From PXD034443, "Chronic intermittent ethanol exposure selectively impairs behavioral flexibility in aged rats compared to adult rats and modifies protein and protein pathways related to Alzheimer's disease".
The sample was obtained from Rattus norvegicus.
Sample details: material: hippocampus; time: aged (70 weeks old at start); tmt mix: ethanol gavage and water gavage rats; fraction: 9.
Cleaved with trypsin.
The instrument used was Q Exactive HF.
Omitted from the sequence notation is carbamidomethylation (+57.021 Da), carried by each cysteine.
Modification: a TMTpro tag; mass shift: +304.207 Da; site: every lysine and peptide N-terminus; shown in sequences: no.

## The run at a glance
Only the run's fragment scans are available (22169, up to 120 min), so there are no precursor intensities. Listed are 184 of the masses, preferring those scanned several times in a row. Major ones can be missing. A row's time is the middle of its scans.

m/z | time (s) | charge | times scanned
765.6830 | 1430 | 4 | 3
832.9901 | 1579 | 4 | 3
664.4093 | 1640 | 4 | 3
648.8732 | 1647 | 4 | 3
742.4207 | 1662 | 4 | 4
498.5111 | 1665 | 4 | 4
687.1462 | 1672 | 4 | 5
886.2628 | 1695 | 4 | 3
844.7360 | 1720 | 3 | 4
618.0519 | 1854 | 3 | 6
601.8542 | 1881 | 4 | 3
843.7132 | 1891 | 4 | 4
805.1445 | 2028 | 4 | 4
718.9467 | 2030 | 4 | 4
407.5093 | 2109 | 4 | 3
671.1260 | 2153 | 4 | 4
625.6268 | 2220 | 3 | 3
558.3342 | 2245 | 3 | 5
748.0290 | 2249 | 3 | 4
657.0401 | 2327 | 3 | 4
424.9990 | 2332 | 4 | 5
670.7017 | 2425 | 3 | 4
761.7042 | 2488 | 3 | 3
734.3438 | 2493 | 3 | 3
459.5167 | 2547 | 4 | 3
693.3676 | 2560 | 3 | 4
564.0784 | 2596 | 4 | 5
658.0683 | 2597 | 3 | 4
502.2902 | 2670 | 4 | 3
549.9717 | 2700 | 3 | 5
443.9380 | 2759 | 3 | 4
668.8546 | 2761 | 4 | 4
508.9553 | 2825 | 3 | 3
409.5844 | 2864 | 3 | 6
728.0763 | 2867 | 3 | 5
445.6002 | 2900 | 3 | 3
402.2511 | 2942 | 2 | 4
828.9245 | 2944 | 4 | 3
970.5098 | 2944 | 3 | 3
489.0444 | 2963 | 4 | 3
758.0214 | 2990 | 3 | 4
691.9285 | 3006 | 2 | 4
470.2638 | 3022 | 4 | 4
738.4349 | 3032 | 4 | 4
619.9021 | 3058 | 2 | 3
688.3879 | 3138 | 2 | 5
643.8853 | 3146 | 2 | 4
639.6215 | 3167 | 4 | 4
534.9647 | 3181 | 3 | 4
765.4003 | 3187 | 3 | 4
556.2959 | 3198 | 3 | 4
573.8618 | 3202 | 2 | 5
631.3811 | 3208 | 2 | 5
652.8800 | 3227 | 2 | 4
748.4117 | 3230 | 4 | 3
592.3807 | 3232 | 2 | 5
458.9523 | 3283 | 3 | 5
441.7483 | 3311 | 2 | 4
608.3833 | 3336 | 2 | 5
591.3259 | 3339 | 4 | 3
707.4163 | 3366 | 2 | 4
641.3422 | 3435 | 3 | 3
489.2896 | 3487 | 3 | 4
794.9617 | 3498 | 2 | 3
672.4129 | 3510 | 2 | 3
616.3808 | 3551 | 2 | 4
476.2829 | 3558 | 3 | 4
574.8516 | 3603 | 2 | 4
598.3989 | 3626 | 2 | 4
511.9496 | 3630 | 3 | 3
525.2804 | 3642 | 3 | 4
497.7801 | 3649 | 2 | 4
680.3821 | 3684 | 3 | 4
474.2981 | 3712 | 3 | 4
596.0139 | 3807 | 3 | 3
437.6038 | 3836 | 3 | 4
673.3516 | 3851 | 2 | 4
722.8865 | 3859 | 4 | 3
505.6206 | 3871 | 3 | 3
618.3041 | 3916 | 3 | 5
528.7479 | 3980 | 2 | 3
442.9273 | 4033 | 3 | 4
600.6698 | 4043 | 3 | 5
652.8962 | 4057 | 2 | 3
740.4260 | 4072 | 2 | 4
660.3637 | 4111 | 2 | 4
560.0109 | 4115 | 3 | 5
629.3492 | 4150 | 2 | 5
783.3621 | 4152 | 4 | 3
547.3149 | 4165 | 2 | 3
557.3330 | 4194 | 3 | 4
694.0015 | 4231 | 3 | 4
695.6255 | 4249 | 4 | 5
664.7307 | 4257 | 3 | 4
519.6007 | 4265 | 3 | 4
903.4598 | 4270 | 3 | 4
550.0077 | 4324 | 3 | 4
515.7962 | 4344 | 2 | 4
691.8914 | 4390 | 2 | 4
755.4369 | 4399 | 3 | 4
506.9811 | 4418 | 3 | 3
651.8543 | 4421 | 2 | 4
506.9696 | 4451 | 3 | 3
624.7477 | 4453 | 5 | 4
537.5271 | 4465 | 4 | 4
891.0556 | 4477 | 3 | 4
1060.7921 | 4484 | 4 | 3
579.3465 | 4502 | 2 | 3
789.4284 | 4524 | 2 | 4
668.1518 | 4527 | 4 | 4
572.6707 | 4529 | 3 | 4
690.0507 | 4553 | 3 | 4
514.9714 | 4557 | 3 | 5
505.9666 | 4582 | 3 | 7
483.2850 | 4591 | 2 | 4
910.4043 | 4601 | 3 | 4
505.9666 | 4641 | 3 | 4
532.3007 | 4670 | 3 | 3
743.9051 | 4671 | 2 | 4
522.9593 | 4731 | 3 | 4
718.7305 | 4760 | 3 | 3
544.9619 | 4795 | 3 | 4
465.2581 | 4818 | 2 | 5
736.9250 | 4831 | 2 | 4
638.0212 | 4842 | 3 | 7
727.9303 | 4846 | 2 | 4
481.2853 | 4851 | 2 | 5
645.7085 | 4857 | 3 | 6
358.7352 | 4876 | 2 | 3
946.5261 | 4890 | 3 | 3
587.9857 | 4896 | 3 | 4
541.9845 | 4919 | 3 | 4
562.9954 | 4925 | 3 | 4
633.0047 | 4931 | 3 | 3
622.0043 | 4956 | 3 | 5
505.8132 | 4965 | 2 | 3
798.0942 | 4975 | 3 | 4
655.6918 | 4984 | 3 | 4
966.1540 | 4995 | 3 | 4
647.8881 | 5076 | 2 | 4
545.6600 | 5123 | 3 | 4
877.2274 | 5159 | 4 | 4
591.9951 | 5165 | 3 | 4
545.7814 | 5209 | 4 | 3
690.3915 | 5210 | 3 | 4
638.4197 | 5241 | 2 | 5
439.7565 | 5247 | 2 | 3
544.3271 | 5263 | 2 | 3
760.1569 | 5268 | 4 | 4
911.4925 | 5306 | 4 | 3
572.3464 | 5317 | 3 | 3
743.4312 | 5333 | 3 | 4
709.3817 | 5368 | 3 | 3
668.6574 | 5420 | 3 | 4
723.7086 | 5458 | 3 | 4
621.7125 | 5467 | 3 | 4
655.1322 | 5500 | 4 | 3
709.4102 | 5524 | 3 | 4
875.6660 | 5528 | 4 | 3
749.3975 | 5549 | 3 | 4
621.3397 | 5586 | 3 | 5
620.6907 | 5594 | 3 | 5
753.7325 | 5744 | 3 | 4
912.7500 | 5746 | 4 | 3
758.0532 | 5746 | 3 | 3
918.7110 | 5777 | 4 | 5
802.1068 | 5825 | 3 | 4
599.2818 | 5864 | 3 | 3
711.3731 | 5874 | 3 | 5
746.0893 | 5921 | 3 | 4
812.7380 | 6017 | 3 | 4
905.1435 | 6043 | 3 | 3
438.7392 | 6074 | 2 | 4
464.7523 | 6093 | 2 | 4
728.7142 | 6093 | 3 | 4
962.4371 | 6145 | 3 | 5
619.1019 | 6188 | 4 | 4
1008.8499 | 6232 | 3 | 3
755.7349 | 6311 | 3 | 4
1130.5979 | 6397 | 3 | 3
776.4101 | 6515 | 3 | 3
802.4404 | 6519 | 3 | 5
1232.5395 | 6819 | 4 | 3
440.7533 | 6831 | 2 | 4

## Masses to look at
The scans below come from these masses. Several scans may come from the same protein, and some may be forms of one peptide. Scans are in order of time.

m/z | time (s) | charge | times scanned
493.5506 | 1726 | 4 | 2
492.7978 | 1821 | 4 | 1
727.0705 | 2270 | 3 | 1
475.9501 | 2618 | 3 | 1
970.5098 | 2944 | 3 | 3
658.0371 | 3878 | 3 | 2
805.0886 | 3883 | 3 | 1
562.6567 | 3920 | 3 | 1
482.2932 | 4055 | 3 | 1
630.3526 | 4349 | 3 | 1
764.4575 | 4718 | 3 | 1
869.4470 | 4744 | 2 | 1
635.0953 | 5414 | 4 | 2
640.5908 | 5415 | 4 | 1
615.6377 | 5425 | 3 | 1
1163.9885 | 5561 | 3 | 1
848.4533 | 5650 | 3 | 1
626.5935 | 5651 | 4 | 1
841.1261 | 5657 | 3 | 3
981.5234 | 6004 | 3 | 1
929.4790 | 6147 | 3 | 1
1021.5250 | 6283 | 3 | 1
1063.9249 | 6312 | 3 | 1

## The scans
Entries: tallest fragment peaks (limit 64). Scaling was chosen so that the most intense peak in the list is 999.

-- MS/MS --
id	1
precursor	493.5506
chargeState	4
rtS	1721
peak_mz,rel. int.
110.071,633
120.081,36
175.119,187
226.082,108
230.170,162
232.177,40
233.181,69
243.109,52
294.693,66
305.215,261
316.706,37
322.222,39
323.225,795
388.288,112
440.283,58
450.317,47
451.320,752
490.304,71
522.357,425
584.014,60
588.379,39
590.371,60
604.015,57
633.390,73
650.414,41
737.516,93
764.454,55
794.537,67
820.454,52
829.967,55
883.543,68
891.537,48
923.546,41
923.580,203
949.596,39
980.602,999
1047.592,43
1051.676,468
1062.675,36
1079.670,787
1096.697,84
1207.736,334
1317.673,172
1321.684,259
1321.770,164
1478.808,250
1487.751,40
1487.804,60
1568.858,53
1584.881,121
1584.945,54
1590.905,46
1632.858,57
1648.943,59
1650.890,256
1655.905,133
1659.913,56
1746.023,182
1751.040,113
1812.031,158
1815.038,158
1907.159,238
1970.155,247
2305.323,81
Peaks accounted for:
- y1 +K, 451.320
- y2 +A, 522.357
- y3 +Q, 650.414
- y4 +N, 764.454
- b1 +K, 737.516
- b2 +G, 794.537
- b3 +E, 923.580
- b4 +G, 980.602
- b5 +V, 1079.670
- b6 +Q, 1207.736
- b7 +N, 1321.770
- y3-17, 633.390
- a5, 1051.676
- tag ion, 305.215
Hits:
1) KGEGVQNQAK | 0.99

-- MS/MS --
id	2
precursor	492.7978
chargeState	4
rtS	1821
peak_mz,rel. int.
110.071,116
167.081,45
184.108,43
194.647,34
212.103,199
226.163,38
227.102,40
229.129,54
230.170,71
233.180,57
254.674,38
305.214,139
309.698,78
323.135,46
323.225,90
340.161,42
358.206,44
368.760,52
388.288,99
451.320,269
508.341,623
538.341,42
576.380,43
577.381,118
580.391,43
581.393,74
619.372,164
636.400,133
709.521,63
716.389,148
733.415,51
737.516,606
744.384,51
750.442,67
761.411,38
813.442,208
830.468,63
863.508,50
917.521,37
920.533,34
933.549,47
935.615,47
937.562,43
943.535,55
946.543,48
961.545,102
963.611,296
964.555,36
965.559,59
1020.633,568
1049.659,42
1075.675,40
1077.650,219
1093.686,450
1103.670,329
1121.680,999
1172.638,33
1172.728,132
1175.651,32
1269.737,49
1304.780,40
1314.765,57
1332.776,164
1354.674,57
Peaks accounted for:
- y1 +K, 451.320
- y1(2+), 226.163
- y2 +G, 508.341
- y2(2+), 254.674
- y3 +Q, 636.400
- y4 +N, 750.442
- b1 +K, 737.516
- b3 +PE, 963.611
- b4 +G, 1020.633
- b5 +T, 1121.680
- b7 +PN, 1332.776
- y3-17, 619.372
- y4-17, 733.415
- y5-17, 830.468
- b5-18, 1103.670
- b7-18, 1314.765
- a1, 709.521
- a3, 935.615
- a5, 1093.686
- a7, 1304.780
- internal-PN-28, 184.108
- internal-PN, 212.103
- internal-PE, 227.102
- internal-PNQ, 340.161
- tag ion, 305.214
Hits:
1) KPEGTPNQGK | 0.99

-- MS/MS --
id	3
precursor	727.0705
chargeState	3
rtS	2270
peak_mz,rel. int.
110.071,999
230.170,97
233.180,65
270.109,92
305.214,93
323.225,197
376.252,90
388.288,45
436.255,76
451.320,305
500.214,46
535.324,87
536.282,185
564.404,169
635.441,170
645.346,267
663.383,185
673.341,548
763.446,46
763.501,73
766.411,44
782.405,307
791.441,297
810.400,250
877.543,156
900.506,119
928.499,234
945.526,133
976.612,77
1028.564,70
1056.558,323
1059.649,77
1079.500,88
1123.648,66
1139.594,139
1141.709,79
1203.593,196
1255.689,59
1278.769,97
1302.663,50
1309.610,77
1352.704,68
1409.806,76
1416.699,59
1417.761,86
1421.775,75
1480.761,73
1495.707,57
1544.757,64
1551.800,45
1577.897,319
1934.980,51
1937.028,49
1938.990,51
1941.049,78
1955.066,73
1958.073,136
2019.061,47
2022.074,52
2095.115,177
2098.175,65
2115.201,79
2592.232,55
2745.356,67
Peaks accounted for:
- y1 +K, 451.320
- y2 +L, 564.404
- y3 +A, 635.441
- y4 +Q, 763.501
- y5 +N, 877.543
- y6 +V, 976.612
- y7 +M(ox), 1123.648
- b1 +M, 436.255
- b2 +V, 535.324
- b3 +Q, 663.383
- b4 +Q, 791.441
- b5 +H, 928.499
- b6 +Q, 1056.558
- b7 +M(ox), 1203.593
- b8 +V, 1302.663
- b9 +N, 1416.699
- b10 +Q, 1544.757
- y7-64, 1059.649
- b7-64, 1139.594
- b9-64, 1352.704
- b10-64, 1480.761
- b11-64, 1551.800
- a4, 763.446
- a5, 900.506
- a6, 1028.564
- imm(H), 110.071
- tag ion, 305.214
Hits:
1) MVQQHQM(ox)VNQALK | 0.99

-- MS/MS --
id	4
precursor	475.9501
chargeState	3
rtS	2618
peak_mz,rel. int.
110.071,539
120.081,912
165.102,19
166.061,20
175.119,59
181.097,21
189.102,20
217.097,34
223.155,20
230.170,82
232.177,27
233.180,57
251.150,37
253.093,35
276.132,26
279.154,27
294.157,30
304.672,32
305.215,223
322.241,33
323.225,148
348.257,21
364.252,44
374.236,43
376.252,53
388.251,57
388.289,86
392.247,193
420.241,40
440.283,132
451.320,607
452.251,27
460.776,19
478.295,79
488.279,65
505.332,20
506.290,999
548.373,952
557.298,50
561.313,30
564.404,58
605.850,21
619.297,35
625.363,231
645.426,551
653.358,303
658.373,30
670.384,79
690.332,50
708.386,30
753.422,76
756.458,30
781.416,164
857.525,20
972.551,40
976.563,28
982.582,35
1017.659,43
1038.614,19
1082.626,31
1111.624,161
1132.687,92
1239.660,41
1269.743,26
Peaks accounted for:
- y1 +K, 451.320
- y2 +P, 548.373
- y3 +P, 645.426
- y5(2+) +FQ, 460.776
- b1 +S, 392.247
- b2 +N, 506.290
- b3 +F, 653.358
- b4 +Q, 781.416
- y4-17, 756.458
- b2-18, 488.279
- a1, 364.252
- a2, 478.295
- a3, 625.363
- a4, 753.422
- internal-FQ, 276.132
- imm(F), 120.081
- tag ion, 305.215
Hits:
1) SNFQPPK | 0.98

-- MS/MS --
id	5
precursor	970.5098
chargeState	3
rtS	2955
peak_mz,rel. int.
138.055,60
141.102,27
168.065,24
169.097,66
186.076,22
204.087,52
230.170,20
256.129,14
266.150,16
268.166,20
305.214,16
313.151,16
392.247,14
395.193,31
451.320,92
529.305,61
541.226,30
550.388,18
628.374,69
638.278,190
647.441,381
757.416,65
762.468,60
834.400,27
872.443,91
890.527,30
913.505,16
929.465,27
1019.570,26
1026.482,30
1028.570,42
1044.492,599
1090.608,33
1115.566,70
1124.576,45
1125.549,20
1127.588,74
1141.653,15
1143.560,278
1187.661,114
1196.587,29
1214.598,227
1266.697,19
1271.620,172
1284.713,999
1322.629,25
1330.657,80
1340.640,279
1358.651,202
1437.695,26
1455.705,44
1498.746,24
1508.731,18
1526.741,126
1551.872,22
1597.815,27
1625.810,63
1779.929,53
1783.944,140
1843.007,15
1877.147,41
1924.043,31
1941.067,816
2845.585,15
Peaks accounted for:
- y1 +K, 451.320
- y2 +V, 550.388
- y3 +P, 647.441
- y4 +D, 762.468
- y5 +Q, 890.527
- y6 +E, 1019.570
- y7 +A, 1090.608
- y8 +P, 1187.661
- y9 +P, 1284.713
- y12 +PAV, 1551.872
- b1 +S, 392.247
- b2 +H, 529.305
- b3 +V, 628.374
- b4 +E, 757.416
- b5 +D, 872.443
- b6 +G, 929.465
- b7 +D, 1044.492
- b8 +V, 1143.560
- b9 +A, 1214.598
- b10 +G, 1271.620
- b11 +S, 1358.651
- b12 +P, 1455.705
- b13 +A, 1526.741
- b14 +V, 1625.810
- y9-18, 1266.697
- b7-18, 1026.482
- b8-18, 1125.549
- b9-18, 1196.587
- b11-18, 1340.640
- b12-18, 1437.695
- b13-18, 1508.731
- a8, 1115.566
- a11, 1330.657
- a13, 1498.746
- a14, 1597.815
- internal-PA-28, 141.102
- internal-PA, 169.097
- internal-SPA, 256.129
- internal-PPA, 266.150
- internal-PAV, 268.166
- internal-AGSP, 313.151
- internal-PPAE, 395.193
- internal-PAEQD, 541.226
- internal-PPAEQD, 638.278
- tag ion, 305.214
Hits:
1) SHVEDGDVAGSPAVPPAEQDPVK | 0.99

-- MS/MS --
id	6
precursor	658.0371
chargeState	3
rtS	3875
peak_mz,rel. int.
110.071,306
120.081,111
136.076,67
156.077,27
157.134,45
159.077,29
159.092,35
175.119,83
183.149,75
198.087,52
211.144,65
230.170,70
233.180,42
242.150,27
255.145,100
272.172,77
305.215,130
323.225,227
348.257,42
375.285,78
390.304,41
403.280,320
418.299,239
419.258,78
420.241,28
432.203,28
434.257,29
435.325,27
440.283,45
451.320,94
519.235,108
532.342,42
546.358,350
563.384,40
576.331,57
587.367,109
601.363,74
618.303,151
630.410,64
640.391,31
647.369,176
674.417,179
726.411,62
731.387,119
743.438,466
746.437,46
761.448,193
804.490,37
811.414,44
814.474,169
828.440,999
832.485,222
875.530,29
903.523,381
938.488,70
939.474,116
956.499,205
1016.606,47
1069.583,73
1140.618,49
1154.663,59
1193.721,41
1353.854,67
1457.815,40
Peaks accounted for:
- y1 +R, 175.119
- y2 +P, 272.172
- y3 +C, 432.203
- y4 +S, 519.235
- y5 +V, 618.303
- y6 +L, 731.387
- y7 +P, 828.440
- y8 +Q, 956.499
- y9 +I, 1069.583
- y10 +A, 1140.618
- b1 +L, 418.299
- b2 +Q, 546.358
- b3 +Q, 674.417
- b4 +S, 761.448
- b5 +A, 832.485
- b6 +A, 903.523
- b7 +I, 1016.606
- y2-17, 255.145
- y7-17, 811.414
- y8-18, 938.488
- y8-17, 939.474
- b4-18, 743.438
- b5-18, 814.474
- a1, 390.304
- a5, 804.490
- a6, 875.530
- internal-SA, 159.077
- internal-PL-28, 183.149
- internal-PL, 211.144
- internal-IQ, 242.150
- tag ion, 305.215
Hits:
1) LQQSAAIQPLVSCPR | 0.99

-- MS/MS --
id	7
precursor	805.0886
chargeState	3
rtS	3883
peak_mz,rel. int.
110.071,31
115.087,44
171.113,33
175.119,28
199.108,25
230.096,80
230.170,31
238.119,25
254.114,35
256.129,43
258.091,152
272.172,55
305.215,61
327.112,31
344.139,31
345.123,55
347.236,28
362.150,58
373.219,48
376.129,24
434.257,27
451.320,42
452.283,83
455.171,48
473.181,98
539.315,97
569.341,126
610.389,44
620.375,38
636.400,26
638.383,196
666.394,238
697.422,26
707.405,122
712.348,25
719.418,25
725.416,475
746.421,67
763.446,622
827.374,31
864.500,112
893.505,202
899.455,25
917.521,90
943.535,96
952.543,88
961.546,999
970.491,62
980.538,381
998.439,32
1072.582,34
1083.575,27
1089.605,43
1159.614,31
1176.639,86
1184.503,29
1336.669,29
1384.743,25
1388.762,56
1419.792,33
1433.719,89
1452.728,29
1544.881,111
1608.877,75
Peaks accounted for:
- y1 +R, 175.119
- y2 +P, 272.172
- y3 +T, 373.219
- y5 +PV, 569.341
- y6 +P, 666.394
- y7 +P, 763.446
- y8 +T, 864.500
- y9 +P, 961.546
- y10 +Q, 1089.605
- y11 +S, 1176.639
- y12 +C, 1336.669
- y13 +P, 1433.719
- b1 +F, 452.283
- b2 +S, 539.315
- b3 +V, 638.383
- b4 +S, 725.416
- b6 +PA, 893.505
- b7 +S, 980.538
- y7-17, 746.421
- y9-18, 943.535
- y10-17, 1072.582
- y11-17, 1159.614
- b3-18, 620.375
- b4-18, 707.405
- a3, 610.389
- a4, 697.422
- a7, 952.543
- internal-PT-28, 171.113
- internal-PT, 199.108
- internal-PC-28, 230.096
- internal-SPA-18, 238.119
- internal-SPA, 256.129
- internal-PC, 258.091
- internal-SPC-18, 327.112
- internal-SPC, 345.123
- internal-CSQ, 376.129
- internal-PCSQ, 473.181
- tag ion, 305.215
Hits:
1) FSVSPASPCSQPTPPPVTPR | 0.99

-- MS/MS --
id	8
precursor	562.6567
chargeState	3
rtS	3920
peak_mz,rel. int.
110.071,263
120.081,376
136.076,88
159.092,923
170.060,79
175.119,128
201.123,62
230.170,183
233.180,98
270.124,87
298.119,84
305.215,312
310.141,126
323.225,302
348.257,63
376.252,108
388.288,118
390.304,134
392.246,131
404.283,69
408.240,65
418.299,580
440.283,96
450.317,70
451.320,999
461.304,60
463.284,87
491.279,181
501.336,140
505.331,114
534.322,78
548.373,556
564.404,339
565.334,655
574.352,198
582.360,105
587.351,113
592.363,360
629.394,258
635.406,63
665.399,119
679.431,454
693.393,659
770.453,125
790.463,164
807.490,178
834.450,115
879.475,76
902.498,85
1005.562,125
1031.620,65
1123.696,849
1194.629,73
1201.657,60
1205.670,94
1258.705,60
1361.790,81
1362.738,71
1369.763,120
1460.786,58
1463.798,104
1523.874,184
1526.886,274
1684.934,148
Peaks accounted for:
- y1 +K, 451.320
- y2 +I, 564.404
- y3 +D, 679.431
- y4 +Q, 807.490
- b1 +I, 418.299
- b2 +M(ox), 565.334
- b3 +Q, 693.393
- b4 +W, 879.475
- y4-17, 790.463
- b2-64, 501.336
- b3-64, 629.394
- a1, 390.304
- a3, 665.399
- imm(W), 159.092
- tag ion, 305.215
Hits:
1) IM(ox)QWQDIK | 0.99

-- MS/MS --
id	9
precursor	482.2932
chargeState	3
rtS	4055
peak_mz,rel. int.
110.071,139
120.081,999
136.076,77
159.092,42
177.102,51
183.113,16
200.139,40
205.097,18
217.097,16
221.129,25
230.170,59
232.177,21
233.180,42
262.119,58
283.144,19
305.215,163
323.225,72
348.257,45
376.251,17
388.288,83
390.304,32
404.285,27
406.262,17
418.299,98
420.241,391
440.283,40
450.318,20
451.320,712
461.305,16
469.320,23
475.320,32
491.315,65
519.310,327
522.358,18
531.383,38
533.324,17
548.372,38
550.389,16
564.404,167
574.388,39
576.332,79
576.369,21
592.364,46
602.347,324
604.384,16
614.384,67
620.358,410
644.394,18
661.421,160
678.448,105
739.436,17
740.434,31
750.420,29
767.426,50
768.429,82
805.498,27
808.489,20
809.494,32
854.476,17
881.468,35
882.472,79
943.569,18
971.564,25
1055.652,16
Peaks accounted for:
- y1 +K, 451.320
- y2 +L, 564.404
- y3 +N, 678.448
- b1 +D, 420.241
- b2 +V, 519.310
- b3 +T, 620.358
- b4 +F, 767.426
- b5 +N, 881.468
- y3-17, 661.421
- y4-17, 808.489
- b3-18, 602.347
- a2, 491.315
- a3, 592.364
- a4, 739.436
- internal-FN, 262.119
- imm(F), 120.081
- tag ion, 305.215
Hits:
1) DVTFNLK | 0.99

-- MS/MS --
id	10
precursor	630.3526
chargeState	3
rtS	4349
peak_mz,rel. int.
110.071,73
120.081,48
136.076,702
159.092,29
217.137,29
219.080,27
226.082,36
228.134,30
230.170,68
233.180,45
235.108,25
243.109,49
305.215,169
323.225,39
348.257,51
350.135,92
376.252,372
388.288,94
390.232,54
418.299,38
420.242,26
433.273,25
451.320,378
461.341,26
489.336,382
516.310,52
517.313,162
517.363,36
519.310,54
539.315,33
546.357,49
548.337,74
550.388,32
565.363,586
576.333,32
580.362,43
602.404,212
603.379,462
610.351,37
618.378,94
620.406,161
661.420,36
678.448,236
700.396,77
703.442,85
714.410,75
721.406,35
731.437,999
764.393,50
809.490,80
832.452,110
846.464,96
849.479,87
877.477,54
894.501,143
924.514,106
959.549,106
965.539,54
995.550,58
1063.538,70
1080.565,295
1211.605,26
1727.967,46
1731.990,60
Peaks accounted for:
- y1 +K, 451.320
- y2 +N, 565.363
- y3 +L, 678.448
- y4 +M, 809.490
- y5 +D, 924.514
- y6 +A, 995.550
- b1 +A, 376.252
- b2 +I, 489.336
- b3 +N, 603.379
- b4 +Q, 731.437
- b5 +Y, 894.501
- b6 +A, 965.539
- b7 +D, 1080.565
- b8 +M, 1211.605
- y2-17, 548.337
- y3-17, 661.420
- b4-17, 714.410
- b5-17, 877.477
- b7-17, 1063.538
- a1, 348.257
- a2, 461.341
- a4, 703.442
- internal-IN, 228.134
- internal-YA, 235.108
- internal-NQ, 243.109
- internal-YAD, 350.135
- imm(Y), 136.076
- tag ion, 305.215
Hits:
1) AINQYADMLNK | 0.99

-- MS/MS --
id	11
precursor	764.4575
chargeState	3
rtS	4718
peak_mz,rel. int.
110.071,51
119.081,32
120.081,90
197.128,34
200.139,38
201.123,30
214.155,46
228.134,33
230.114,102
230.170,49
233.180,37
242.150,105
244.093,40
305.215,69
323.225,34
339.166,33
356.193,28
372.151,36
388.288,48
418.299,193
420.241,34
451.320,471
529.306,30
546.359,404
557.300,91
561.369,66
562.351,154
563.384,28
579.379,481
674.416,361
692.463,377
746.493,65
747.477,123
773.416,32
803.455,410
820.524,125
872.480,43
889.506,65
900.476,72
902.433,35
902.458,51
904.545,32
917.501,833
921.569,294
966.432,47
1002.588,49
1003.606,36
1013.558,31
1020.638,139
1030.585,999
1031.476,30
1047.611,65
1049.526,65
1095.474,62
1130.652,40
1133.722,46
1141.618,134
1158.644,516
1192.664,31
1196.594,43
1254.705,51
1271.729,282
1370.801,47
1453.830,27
Peaks accounted for:
- y1 +K, 451.320
- y2 +Q, 579.379
- y3 +L, 692.463
- y4 +Q, 820.524
- y5 +T, 921.569
- y6 +V, 1020.638
- y7 +I, 1133.722
- b1 +L, 418.299
- b2 +Q, 546.359
- b3 +Q, 674.416
- b4 +E, 803.455
- b5 +N, 917.501
- b6 +L, 1030.585
- b7 +Q, 1158.644
- b8 +I, 1271.729
- b9 +V, 1370.801
- y2-18, 561.369
- y2-17, 562.351
- y5-17, 904.545
- y6-17, 1003.606
- b5-17, 900.476
- b6-17, 1013.558
- b7-17, 1141.618
- b8-17, 1254.705
- b10-18, 1453.830
- a5, 889.506
- a6, 1002.588
- a7, 1130.652
- internal-NL-28, 200.139
- internal-VT, 201.123
- internal-LQ-28, 214.155
- internal-NL, 228.134
- internal-TQ, 230.114
- internal-LQ, 242.150
- internal-EN, 244.093
- internal-NLQ, 356.193
- internal-QEN, 372.151
- tag ion, 305.215
Hits:
1) LQQENLQIVTQLQK | 0.99

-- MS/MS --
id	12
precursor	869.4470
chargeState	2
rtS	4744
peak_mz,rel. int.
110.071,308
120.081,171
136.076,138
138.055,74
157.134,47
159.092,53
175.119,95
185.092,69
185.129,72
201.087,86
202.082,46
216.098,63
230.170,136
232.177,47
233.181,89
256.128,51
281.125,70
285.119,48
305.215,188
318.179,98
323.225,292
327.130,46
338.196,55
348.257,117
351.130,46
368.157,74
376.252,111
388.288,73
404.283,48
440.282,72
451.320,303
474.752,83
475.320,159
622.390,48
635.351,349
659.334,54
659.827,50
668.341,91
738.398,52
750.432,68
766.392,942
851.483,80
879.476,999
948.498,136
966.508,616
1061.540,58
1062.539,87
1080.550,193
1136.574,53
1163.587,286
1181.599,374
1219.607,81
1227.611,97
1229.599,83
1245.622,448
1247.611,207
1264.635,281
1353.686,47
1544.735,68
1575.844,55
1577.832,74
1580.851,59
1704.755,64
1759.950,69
Peaks accounted for: none
Hits: not identified

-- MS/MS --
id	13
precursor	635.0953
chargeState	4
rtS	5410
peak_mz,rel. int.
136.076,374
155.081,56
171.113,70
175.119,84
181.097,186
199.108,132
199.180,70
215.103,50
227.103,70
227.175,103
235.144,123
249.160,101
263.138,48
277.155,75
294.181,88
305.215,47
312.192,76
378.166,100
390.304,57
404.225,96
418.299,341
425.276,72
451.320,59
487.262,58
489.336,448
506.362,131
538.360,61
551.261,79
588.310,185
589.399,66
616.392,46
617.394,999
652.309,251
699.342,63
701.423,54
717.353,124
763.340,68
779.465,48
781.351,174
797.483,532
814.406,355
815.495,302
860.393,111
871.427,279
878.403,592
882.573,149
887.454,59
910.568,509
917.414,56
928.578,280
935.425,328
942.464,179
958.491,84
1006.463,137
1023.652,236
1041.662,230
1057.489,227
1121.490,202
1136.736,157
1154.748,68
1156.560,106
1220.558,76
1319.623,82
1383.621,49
Peaks accounted for:
- y1 +R, 175.119
- y3 +TQ, 404.225
- y4 +M(ox), 551.261
- y5 +T, 652.309
- y6 +E, 781.351
- y7 +P, 878.403
- y8 +G, 935.425
- y9 +A, 1006.463
- y10 +D, 1121.490
- y11 +V, 1220.558
- y12 +Y, 1383.621
- b1 +I, 418.299
- b2 +A, 489.336
- b3 +Q, 617.394
- b5 +PT, 815.495
- b6 +L, 928.578
- b7 +L, 1041.662
- b8 +L, 1154.748
- y4-64, 487.262
- y5-64, 588.310
- y6-64, 717.353
- y6-18, 763.340
- y7-64, 814.406
- y7-18, 860.393
- y8-64, 871.427
- y8-18, 917.414
- y9-64, 942.464
- y10-64, 1057.489
- y11-64, 1156.560
- y12-64, 1319.623
- b5-18, 797.483
- b6-18, 910.568
- b7-18, 1023.652
- b8-18, 1136.736
- a1, 390.304
- a3, 589.399
- internal-GP, 155.081
- internal-PT-28, 171.113
- internal-PT-18, 181.097
- internal-PT, 199.108
- internal-LL-28, 199.180
- internal-VD, 215.103
- internal-PE, 227.103
- internal-LL, 227.175
- internal-YV-28, 235.144
- internal-LY-28, 249.160
- internal-YV, 263.138
- internal-LY, 277.155
- internal-PTL-18, 294.181
- internal-PTL, 312.192
- internal-YVD, 378.166
- internal-PTLL, 425.276
- internal-PTLLL, 538.360
- internal-PTLLLY, 701.423
- imm(Y), 136.076
- tag ion, 305.215
Hits:
1) IAQPTLLLYVDAGPETM(ox)TQR | 0.99

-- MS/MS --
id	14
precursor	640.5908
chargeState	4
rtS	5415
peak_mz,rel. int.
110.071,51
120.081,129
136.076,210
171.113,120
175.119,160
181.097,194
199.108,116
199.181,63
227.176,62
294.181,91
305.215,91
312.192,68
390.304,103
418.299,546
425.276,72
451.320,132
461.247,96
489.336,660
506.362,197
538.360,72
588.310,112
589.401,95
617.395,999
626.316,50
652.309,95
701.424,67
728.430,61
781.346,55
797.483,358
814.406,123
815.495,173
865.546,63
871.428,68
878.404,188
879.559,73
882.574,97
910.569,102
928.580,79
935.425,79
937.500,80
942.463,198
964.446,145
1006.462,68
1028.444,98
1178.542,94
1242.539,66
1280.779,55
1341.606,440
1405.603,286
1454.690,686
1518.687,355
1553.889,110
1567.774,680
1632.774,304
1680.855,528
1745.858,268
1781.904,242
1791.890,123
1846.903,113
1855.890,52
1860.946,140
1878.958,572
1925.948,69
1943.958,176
Relative to scan 13, the neutral mass is about 21.98 Da heavier. The peaks in common include that scan's b5, b6, y1, y5, y6, y7, y8 and y9. Moved by the same mass: scan 13's y11 to 1242.539, y12 to 1405.603.
Peaks accounted for:
- y1 +R, 175.119
- y5, 652.309
- y6 +E, 781.346
- y7 +P, 878.404
- y8 +G, 935.425
- y9 +A, 1006.462
- y11 +VD(na), 1242.539
- y12 +Y, 1405.603
- y13 +L, 1518.687
- b1 +I, 418.299
- b2 +A, 489.336
- b3 +Q, 617.395
- b5 +PT, 815.495
- b6 +L, 928.580
- b11, 1553.889
- y5-64, 588.310
- y7-64, 814.406
- y8-64, 871.428
- y9-64, 942.463
- y11-64, 1178.542
- y12-64, 1341.606
- y13-64, 1454.690
- y14-64, 1567.774
- y15-64, 1680.855
- y16-64, 1781.904
- y17-64, 1878.958
- b5-18, 797.483
- b6-18, 910.569
- a1, 390.304
- a3, 589.401
- internal-PT-28, 171.113
- internal-PT-18, 181.097
- internal-PT, 199.108
- internal-LL-28, 199.181
- internal-LL, 227.176
- internal-PTL-18, 294.181
- internal-PTL, 312.192
- internal-PTLL, 425.276
- internal-PTLLL, 538.360
- internal-PTLLLY, 701.424
- imm(Y), 136.076
- tag ion, 305.215
Hits:
1) IAQPTLLLYVDAGPETM(ox)TQR plus a sodium ion in place of a proton (+21.982 Da), site not determined | 0.90

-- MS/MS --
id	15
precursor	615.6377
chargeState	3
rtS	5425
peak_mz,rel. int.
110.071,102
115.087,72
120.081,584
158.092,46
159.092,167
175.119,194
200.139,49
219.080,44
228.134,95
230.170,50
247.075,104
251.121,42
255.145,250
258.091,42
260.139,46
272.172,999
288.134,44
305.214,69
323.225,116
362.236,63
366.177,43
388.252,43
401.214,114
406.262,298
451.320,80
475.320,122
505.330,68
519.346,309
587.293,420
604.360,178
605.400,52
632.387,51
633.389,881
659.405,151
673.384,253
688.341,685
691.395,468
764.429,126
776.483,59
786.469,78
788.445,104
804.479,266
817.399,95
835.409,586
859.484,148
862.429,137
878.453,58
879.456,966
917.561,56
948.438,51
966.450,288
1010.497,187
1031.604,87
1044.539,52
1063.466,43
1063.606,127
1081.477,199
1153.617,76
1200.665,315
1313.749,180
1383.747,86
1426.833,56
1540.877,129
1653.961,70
Peaks accounted for:
- y1 +R, 175.119
- y2 +P, 272.172
- y3 +E, 401.214
- y4 +W, 587.293
- y5 +T, 688.341
- y6 +F, 835.409
- y7 +M, 966.450
- y8 +D, 1081.477
- b1 +T, 406.262
- b2 +L, 519.346
- b3 +N, 633.389
- b4 +M, 764.429
- b5 +D, 879.456
- b6 +M, 1010.497
- y1-17, 158.092
- y2-17, 255.145
- y6-18, 817.399
- y7-18, 948.438
- y8-18, 1063.466
- b5-17, 862.429
- internal-LN-28, 200.139
- internal-MD-28, 219.080
- internal-LN, 228.134
- internal-MD, 247.075
- internal-TW-28, 260.139
- internal-TW, 288.134
- imm(F), 120.081
- imm(W), 159.092
- tag ion, 305.214
Hits:
1) TLNMDMFTWEPR | 0.99

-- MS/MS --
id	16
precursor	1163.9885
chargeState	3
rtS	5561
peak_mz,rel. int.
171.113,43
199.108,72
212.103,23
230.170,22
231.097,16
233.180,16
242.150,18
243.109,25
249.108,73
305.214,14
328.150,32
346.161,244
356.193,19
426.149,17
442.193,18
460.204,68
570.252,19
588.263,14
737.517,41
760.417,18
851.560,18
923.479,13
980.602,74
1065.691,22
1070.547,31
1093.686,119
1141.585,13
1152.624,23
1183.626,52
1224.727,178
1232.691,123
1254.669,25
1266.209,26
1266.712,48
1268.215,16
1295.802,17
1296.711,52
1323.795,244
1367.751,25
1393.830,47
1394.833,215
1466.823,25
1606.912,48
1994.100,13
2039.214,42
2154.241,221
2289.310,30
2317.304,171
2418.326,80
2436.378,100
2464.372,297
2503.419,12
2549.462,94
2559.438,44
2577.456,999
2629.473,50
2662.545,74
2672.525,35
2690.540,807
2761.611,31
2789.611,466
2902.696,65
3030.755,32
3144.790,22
Peaks accounted for:
- y2 +TE, 249.108
- y3 +P, 346.161
- y4 +N, 460.204
- y5 +Q, 588.263
- b1 +K, 737.517
- b2 +N, 851.560
- b3 +E, 980.602
- b4 +I, 1093.686
- b5 +M, 1224.727
- b6 +V, 1323.795
- b7 +A, 1394.833
- b9 +PD, 1606.912
- b10 +K, 2039.214
- b11 +D, 2154.241
- b12 +Y, 2317.304
- b13 +F, 2464.372
- b13(2+), 1232.691
- b14 +L, 2577.456
- b15 +I, 2690.540
- b16 +V, 2789.611
- b17 +I, 2902.696
- b18 +Q, 3030.755
- b19 +N, 3144.790
- y2-18, 231.097
- y3-18, 328.150
- y4-18, 442.193
- y5-18, 570.252
- b14-18, 2559.438
- b15-18, 2672.525
- a4, 1065.691
- a6, 1295.802
- a12, 2289.310
- a13, 2436.378
- a14, 2549.462
- a15, 2662.545
- a16, 2761.611
- internal-VA, 171.113
- internal-PT, 199.108
- internal-NP, 212.103
- internal-IQ, 242.150
- internal-QN, 243.109
- internal-IQN, 356.193
- internal-PDKD, 760.417
- internal-PDKDY, 923.479
- internal-PDKDYF, 1070.547
- tag ion, 305.214
Hits:
1) KNEIMVAPDKDYFLIVIQNPTE | 0.99

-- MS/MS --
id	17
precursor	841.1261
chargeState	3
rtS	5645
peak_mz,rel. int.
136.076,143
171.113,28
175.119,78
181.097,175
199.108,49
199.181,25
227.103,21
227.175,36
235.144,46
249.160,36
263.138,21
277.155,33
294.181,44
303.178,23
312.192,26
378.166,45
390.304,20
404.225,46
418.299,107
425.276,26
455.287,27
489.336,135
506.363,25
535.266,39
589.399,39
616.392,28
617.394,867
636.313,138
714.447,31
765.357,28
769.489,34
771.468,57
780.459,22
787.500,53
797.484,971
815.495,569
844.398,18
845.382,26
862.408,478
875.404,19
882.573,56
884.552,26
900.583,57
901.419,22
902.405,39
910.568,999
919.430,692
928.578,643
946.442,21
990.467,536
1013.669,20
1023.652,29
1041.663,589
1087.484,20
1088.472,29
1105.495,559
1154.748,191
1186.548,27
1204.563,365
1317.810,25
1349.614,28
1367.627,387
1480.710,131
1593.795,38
Relative to scan 13, this peptide measures about 16.00 Da lighter. The peaks in common include scan 13's b2, b3, b5, b6, b7, b8, y1 and y3. Moved by the same mass: scan 13's y4 to 535.266, y5 to 636.313, y6 to 765.357, y7 to 862.408, y8 to 919.430.
Peaks accounted for:
- y1 +R, 175.119
- y2 +Q, 303.178
- y3 +T, 404.225
- y4 +M, 535.266
- y5 +T, 636.313
- y6 +E, 765.357
- y7 +P, 862.408
- y8 +G, 919.430
- y9 +A, 990.467
- y10 +D, 1105.495
- y11 +V, 1204.563
- y12 +Y, 1367.627
- y13 +L, 1480.710
- y14 +L, 1593.795
- b1 +I, 418.299
- b2 +A, 489.336
- b3 +Q, 617.394
- b4 +P, 714.447
- b5 +T, 815.495
- b6 +L, 928.578
- b7 +L, 1041.663
- b8 +L, 1154.748
- b9 +Y, 1317.810
- y7-18, 844.398
- y7-17, 845.382
- y8-18, 901.419
- y8-17, 902.405
- y10-18, 1087.484
- y10-17, 1088.472
- y11-18, 1186.548
- y12-18, 1349.614
- b5-18, 797.484
- b6-18, 910.568
- b7-18, 1023.652
- a1, 390.304
- a3, 589.399
- a5, 787.500
- a6, 900.583
- a7, 1013.669
- internal-PT-28, 171.113
- internal-PT-18, 181.097
- internal-PT, 199.108
- internal-LL-28, 199.181
- internal-PE, 227.103
- internal-LL, 227.175
- internal-YV-28, 235.144
- internal-LY-28, 249.160
- internal-YV, 263.138
- internal-LY, 277.155
- internal-PTL-18, 294.181
- internal-PTL, 312.192
- internal-YVD, 378.166
- internal-PTLL, 425.276
- imm(Y), 136.076
Hits:
1) IAQPTLLLYVDAGPETMTQR | 0.99

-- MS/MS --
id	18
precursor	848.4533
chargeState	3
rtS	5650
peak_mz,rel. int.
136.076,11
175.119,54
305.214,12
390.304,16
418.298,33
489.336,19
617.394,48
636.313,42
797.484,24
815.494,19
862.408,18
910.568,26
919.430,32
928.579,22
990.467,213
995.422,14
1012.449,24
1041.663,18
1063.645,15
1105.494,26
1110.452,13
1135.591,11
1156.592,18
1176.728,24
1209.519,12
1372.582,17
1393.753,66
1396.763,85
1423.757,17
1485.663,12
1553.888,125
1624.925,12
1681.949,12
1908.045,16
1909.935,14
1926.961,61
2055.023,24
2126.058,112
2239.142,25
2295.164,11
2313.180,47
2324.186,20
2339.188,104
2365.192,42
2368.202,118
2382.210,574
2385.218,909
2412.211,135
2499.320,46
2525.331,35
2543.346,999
Peaks accounted for: none
Hits: no reliable match

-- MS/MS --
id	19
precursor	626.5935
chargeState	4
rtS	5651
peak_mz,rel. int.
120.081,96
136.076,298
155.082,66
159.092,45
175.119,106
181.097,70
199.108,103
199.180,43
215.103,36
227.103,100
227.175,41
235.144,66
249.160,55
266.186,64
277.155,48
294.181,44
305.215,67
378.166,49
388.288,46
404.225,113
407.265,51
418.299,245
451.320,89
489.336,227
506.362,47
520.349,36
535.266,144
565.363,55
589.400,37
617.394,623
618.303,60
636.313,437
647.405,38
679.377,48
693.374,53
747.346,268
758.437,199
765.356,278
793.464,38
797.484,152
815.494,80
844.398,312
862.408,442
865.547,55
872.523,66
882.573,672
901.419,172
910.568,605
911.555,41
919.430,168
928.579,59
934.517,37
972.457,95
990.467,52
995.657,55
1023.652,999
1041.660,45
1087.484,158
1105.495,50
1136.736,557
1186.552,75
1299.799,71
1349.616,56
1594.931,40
Peaks accounted for:
- y1 +R, 175.119
- y3 +TQ, 404.225
- y4 +M, 535.266
- y5 +T, 636.313
- y6 +E, 765.356
- y7 +P, 862.408
- y8 +G, 919.430
- y9 +A, 990.467
- y10 +D(-h2o), 1087.484
- y11 +V, 1186.552
- y12 +Y, 1349.616
- b1 +I, 418.299
- b2 +A, 489.336
- b3 +Q, 617.394
- b5 +PT, 815.494
- b6 +L, 928.579
- b7 +L, 1041.660
- y5-18, 618.303
- y6-18, 747.346
- y7-18, 844.398
- y8-18, 901.419
- y9-18, 972.457
- b5-18, 797.484
- b6-18, 910.568
- b6-17, 911.555
- b7-18, 1023.652
- b8-18, 1136.736
- b9-18, 1299.799
- a3, 589.400
- internal-GP, 155.082
- internal-PT-18, 181.097
- internal-PT, 199.108
- internal-LL-28, 199.180
- internal-PE, 227.103
- internal-LL, 227.175
- internal-LY-28, 249.160
- internal-LY, 277.155
- imm(Y), 136.076
- tag ion, 305.215
Hits:
1) IAQPTLLLYVD(-h2o)AGPETMTQR | 0.40
2) IAQPT(-h2o)LLLYVDAGPETMTQR | 0.05
These differ only in where the modification sits.

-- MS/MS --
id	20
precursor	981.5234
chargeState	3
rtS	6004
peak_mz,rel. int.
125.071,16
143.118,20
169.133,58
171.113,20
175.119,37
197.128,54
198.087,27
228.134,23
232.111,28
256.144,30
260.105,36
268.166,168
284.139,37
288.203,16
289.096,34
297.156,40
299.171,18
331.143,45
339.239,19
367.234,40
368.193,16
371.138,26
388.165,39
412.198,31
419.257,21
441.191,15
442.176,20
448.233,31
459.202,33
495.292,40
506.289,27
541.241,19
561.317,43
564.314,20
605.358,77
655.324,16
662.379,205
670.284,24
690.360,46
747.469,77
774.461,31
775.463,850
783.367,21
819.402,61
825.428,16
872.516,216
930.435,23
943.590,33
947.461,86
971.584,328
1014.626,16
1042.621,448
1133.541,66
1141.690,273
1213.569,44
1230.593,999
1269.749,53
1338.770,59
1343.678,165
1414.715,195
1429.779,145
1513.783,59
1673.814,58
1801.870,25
Peaks accounted for:
- y1 +R, 175.119
- y2 +L, 288.203
- y3 +C, 448.233
- y4 +L, 561.317
- y5 +E, 690.360
- y6 +E, 819.402
- y7 +Q, 947.461
- y8 +W, 1133.541
- y9 +P, 1230.593
- y10 +L, 1343.678
- y11 +A, 1414.715
- y12 +V, 1513.783
- y13 +C, 1673.814
- y14 +Q, 1801.870
- b1 +N, 419.257
- b2 +S, 506.289
- b3 +V, 605.358
- b4 +G, 662.379
- b5 +L, 775.463
- b6 +P, 872.516
- b7 +V, 971.584
- b8 +A, 1042.621
- b9 +V, 1141.690
- b10 +Q, 1269.749
- b11 +C, 1429.779
- y7-17, 930.435
- y9-17, 1213.569
- a5, 747.469
- a7, 943.590
- a8, 1014.626
- internal-GL-28, 143.118
- internal-PV-28, 169.133
- internal-GL, 171.113
- internal-PV, 197.128
- internal-VQ, 228.134
- internal-CV-28, 232.111
- internal-PW-28, 256.144
- internal-CV, 260.105
- internal-GLP, 268.166
- internal-PW, 284.139
- internal-QC, 289.096
- internal-AVQ, 299.171
- internal-CVA, 331.143
- internal-VGLP, 367.234
- internal-VQC, 388.165
- internal-PWQ, 412.198
- internal-AVQC, 459.202
- internal-PVAVQ, 495.292
- internal-PWQE, 541.241
- internal-PVAVQC, 655.324
- internal-PWQEE, 670.284
- internal-PWQEEL, 783.367
Hits:
1) NSVGLPVAVQCVALPWQEELCLR | 0.99

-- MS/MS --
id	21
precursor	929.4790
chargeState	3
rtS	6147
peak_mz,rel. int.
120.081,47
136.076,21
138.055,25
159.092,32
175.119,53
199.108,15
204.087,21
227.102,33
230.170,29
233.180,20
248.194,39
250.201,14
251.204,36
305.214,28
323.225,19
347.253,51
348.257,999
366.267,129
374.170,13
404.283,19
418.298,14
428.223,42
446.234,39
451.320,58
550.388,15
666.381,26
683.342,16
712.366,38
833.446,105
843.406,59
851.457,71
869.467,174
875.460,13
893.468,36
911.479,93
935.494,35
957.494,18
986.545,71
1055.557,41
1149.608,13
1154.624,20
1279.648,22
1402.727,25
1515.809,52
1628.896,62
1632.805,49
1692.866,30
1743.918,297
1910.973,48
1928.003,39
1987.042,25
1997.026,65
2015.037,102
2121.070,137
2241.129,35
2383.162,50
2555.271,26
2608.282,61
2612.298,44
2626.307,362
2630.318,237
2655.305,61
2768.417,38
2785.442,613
Peaks accounted for:
- y1 +R, 175.119
- y9, 986.545
- y10 +Y, 1149.608
- y14, 1632.805
- b3 +MFE, 712.366
- b4 +M, 843.406
- b6 +LV, 1055.557
- b7 +V, 1154.624
- b20, 2612.298
- imm(F), 120.081
- imm(Y), 136.076
- tag ion, 305.214
Hits:
1) MFEMLVVPEQEYPLVCVGVSR | 0.85

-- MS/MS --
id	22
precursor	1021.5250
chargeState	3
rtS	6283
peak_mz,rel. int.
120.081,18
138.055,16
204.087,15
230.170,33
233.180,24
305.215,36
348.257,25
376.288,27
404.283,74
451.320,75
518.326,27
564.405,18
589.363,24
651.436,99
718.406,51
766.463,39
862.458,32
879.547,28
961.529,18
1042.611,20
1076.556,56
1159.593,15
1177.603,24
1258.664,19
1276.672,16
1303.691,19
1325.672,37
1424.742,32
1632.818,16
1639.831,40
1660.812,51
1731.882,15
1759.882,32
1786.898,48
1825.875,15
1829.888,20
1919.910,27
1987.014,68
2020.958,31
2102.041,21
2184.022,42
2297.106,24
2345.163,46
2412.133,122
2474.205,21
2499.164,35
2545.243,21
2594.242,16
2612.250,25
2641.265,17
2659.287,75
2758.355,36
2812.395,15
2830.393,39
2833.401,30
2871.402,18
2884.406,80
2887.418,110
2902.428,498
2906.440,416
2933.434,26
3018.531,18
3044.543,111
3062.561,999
Peaks accounted for: none
Hits: no reliable match

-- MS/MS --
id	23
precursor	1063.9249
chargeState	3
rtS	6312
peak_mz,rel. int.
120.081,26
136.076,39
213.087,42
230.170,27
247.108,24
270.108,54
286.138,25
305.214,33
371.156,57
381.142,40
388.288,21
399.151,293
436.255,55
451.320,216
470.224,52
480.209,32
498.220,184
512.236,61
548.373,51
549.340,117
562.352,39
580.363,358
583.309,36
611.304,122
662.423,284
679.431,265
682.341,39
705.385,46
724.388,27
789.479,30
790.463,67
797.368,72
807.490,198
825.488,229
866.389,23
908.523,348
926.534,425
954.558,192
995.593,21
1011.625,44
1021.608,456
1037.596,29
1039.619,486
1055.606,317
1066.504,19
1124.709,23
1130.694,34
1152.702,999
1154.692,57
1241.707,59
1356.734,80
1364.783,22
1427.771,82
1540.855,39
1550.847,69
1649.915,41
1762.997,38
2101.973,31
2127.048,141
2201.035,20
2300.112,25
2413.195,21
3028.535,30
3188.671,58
Peaks accounted for:
- y1 +K, 451.320
- y2 +E, 580.363
- y3 +V, 679.431
- y4 +Q, 807.490
- y5 +F, 954.558
- y6 +T, 1055.606
- y8 +SV, 1241.707
- y9 +D, 1356.734
- y10 +A, 1427.771
- y11 +I, 1540.855
- b1 +M, 436.255
- b2 +L, 549.340
- b3 +I, 662.423
- b4 +Y, 825.488
- b5 +T, 926.534
- b6 +I, 1039.619
- b7 +L, 1152.702
- b9 +PD, 1364.783
- b11 +GE, 1550.847
- b12 +V, 1649.915
- b13 +I, 1762.997
- y2-18, 562.352
- y4-18, 789.479
- y4-17, 790.463
- y6-18, 1037.596
- y10-18(2+), 705.385
- b5-18, 908.523
- b6-18, 1021.608
- a6, 1011.625
- a7, 1124.709
- internal-PD, 213.087
- internal-PDG, 270.108
- internal-GEV, 286.138
- internal-PDGE, 399.151
- internal-PDGEV, 498.220
- internal-PDGEVI, 611.304
- imm(F), 120.081
- imm(Y), 136.076
- tag ion, 305.214
Hits:
1) MLIYTILPDGEVIADSVTFQVEK | 0.99

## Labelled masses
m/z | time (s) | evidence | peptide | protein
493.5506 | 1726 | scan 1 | KGEGVQNQAK | Rrbp1
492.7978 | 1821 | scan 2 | KPEGTPNQGK | Rrbp1
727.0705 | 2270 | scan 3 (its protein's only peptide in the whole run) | MVQQHQM(ox)VNQALK | Bola3 (rests on one peptide)
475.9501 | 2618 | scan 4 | SNFQPPK | Map4k3
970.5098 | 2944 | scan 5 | SHVEDGDVAGSPAVPPAEQDPVK | Rrbp1
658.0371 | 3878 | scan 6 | LQQSAAIQPLVSCPR | Rabggta
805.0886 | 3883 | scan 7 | FSVSPASPCSQPTPPPVTPR | Dock1
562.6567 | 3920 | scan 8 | IM(ox)QWQDIK | Mug1
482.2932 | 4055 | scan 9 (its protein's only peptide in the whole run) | DVTFNLK | Osbpl9 (rests on one peptide)
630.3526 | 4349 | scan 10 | AINQYADMLNK | Dock1
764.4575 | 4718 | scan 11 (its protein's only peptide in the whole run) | LQQENLQIVTQLQK | Nek9 (rests on one peptide)
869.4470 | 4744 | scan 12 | unknown | -
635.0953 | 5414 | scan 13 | IAQPTLLLYVDAGPETM(ox)TQR | Ak1
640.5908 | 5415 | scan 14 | IAQPTLLLYVDAGPETM(ox)TQR with a sodium ion in place of a proton (+21.982 Da) (unlocalised) | Ak1
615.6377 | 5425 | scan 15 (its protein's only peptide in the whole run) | TLNMDMFTWEPR | Edil3 (rests on one peptide)
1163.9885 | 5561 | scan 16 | KNEIMVAPDKDYFLIVIQNPTE | Dynlrb1
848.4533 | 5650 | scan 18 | unknown | -
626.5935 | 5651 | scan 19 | IAQPTLLLYVD(-h2o)AGPETMTQR (only a guess) | Ak1, if the peptide is right
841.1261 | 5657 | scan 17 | IAQPTLLLYVDAGPETMTQR | Ak1
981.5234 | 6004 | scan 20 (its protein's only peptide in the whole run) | NSVGLPVAVQCVALPWQEELCLR | Faah (rests on one peptide)
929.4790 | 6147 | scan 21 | MFEMLVVPEQEYPLVCVGVSR | Map4k3
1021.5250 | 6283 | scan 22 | unknown | -
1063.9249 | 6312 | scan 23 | MLIYTILPDGEVIADSVTFQVEK | Mug1

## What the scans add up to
- Scans 1, 2 and 5: 3 peptides of Ribosome-binding protein 1 (Rrbp1, F1M853). These scans cover residues 220-229, 421-430 and 1310-1332 of its 1453 residues.
- Scans 4 and 21: 2 peptides of Mitogen-activated protein kinase kinase kinase kinase 3 (Map4k3, Q924I2). These scans cover residues 229-235 and 703-723 of its 873 residues.
- Scans 7 and 10: 2 peptides of Dedicator of cyto-kinesis 1 (Dock1, A0ABK0LYE1). These scans cover residues 1020-1030 and 1776-1795 of its 1885 residues.
- Scans 8 and 23: 2 peptides of Murinoglobulin-1 (Mug1, Q03626). These scans cover residues 175-182 and 540-562 of its 1487 residues.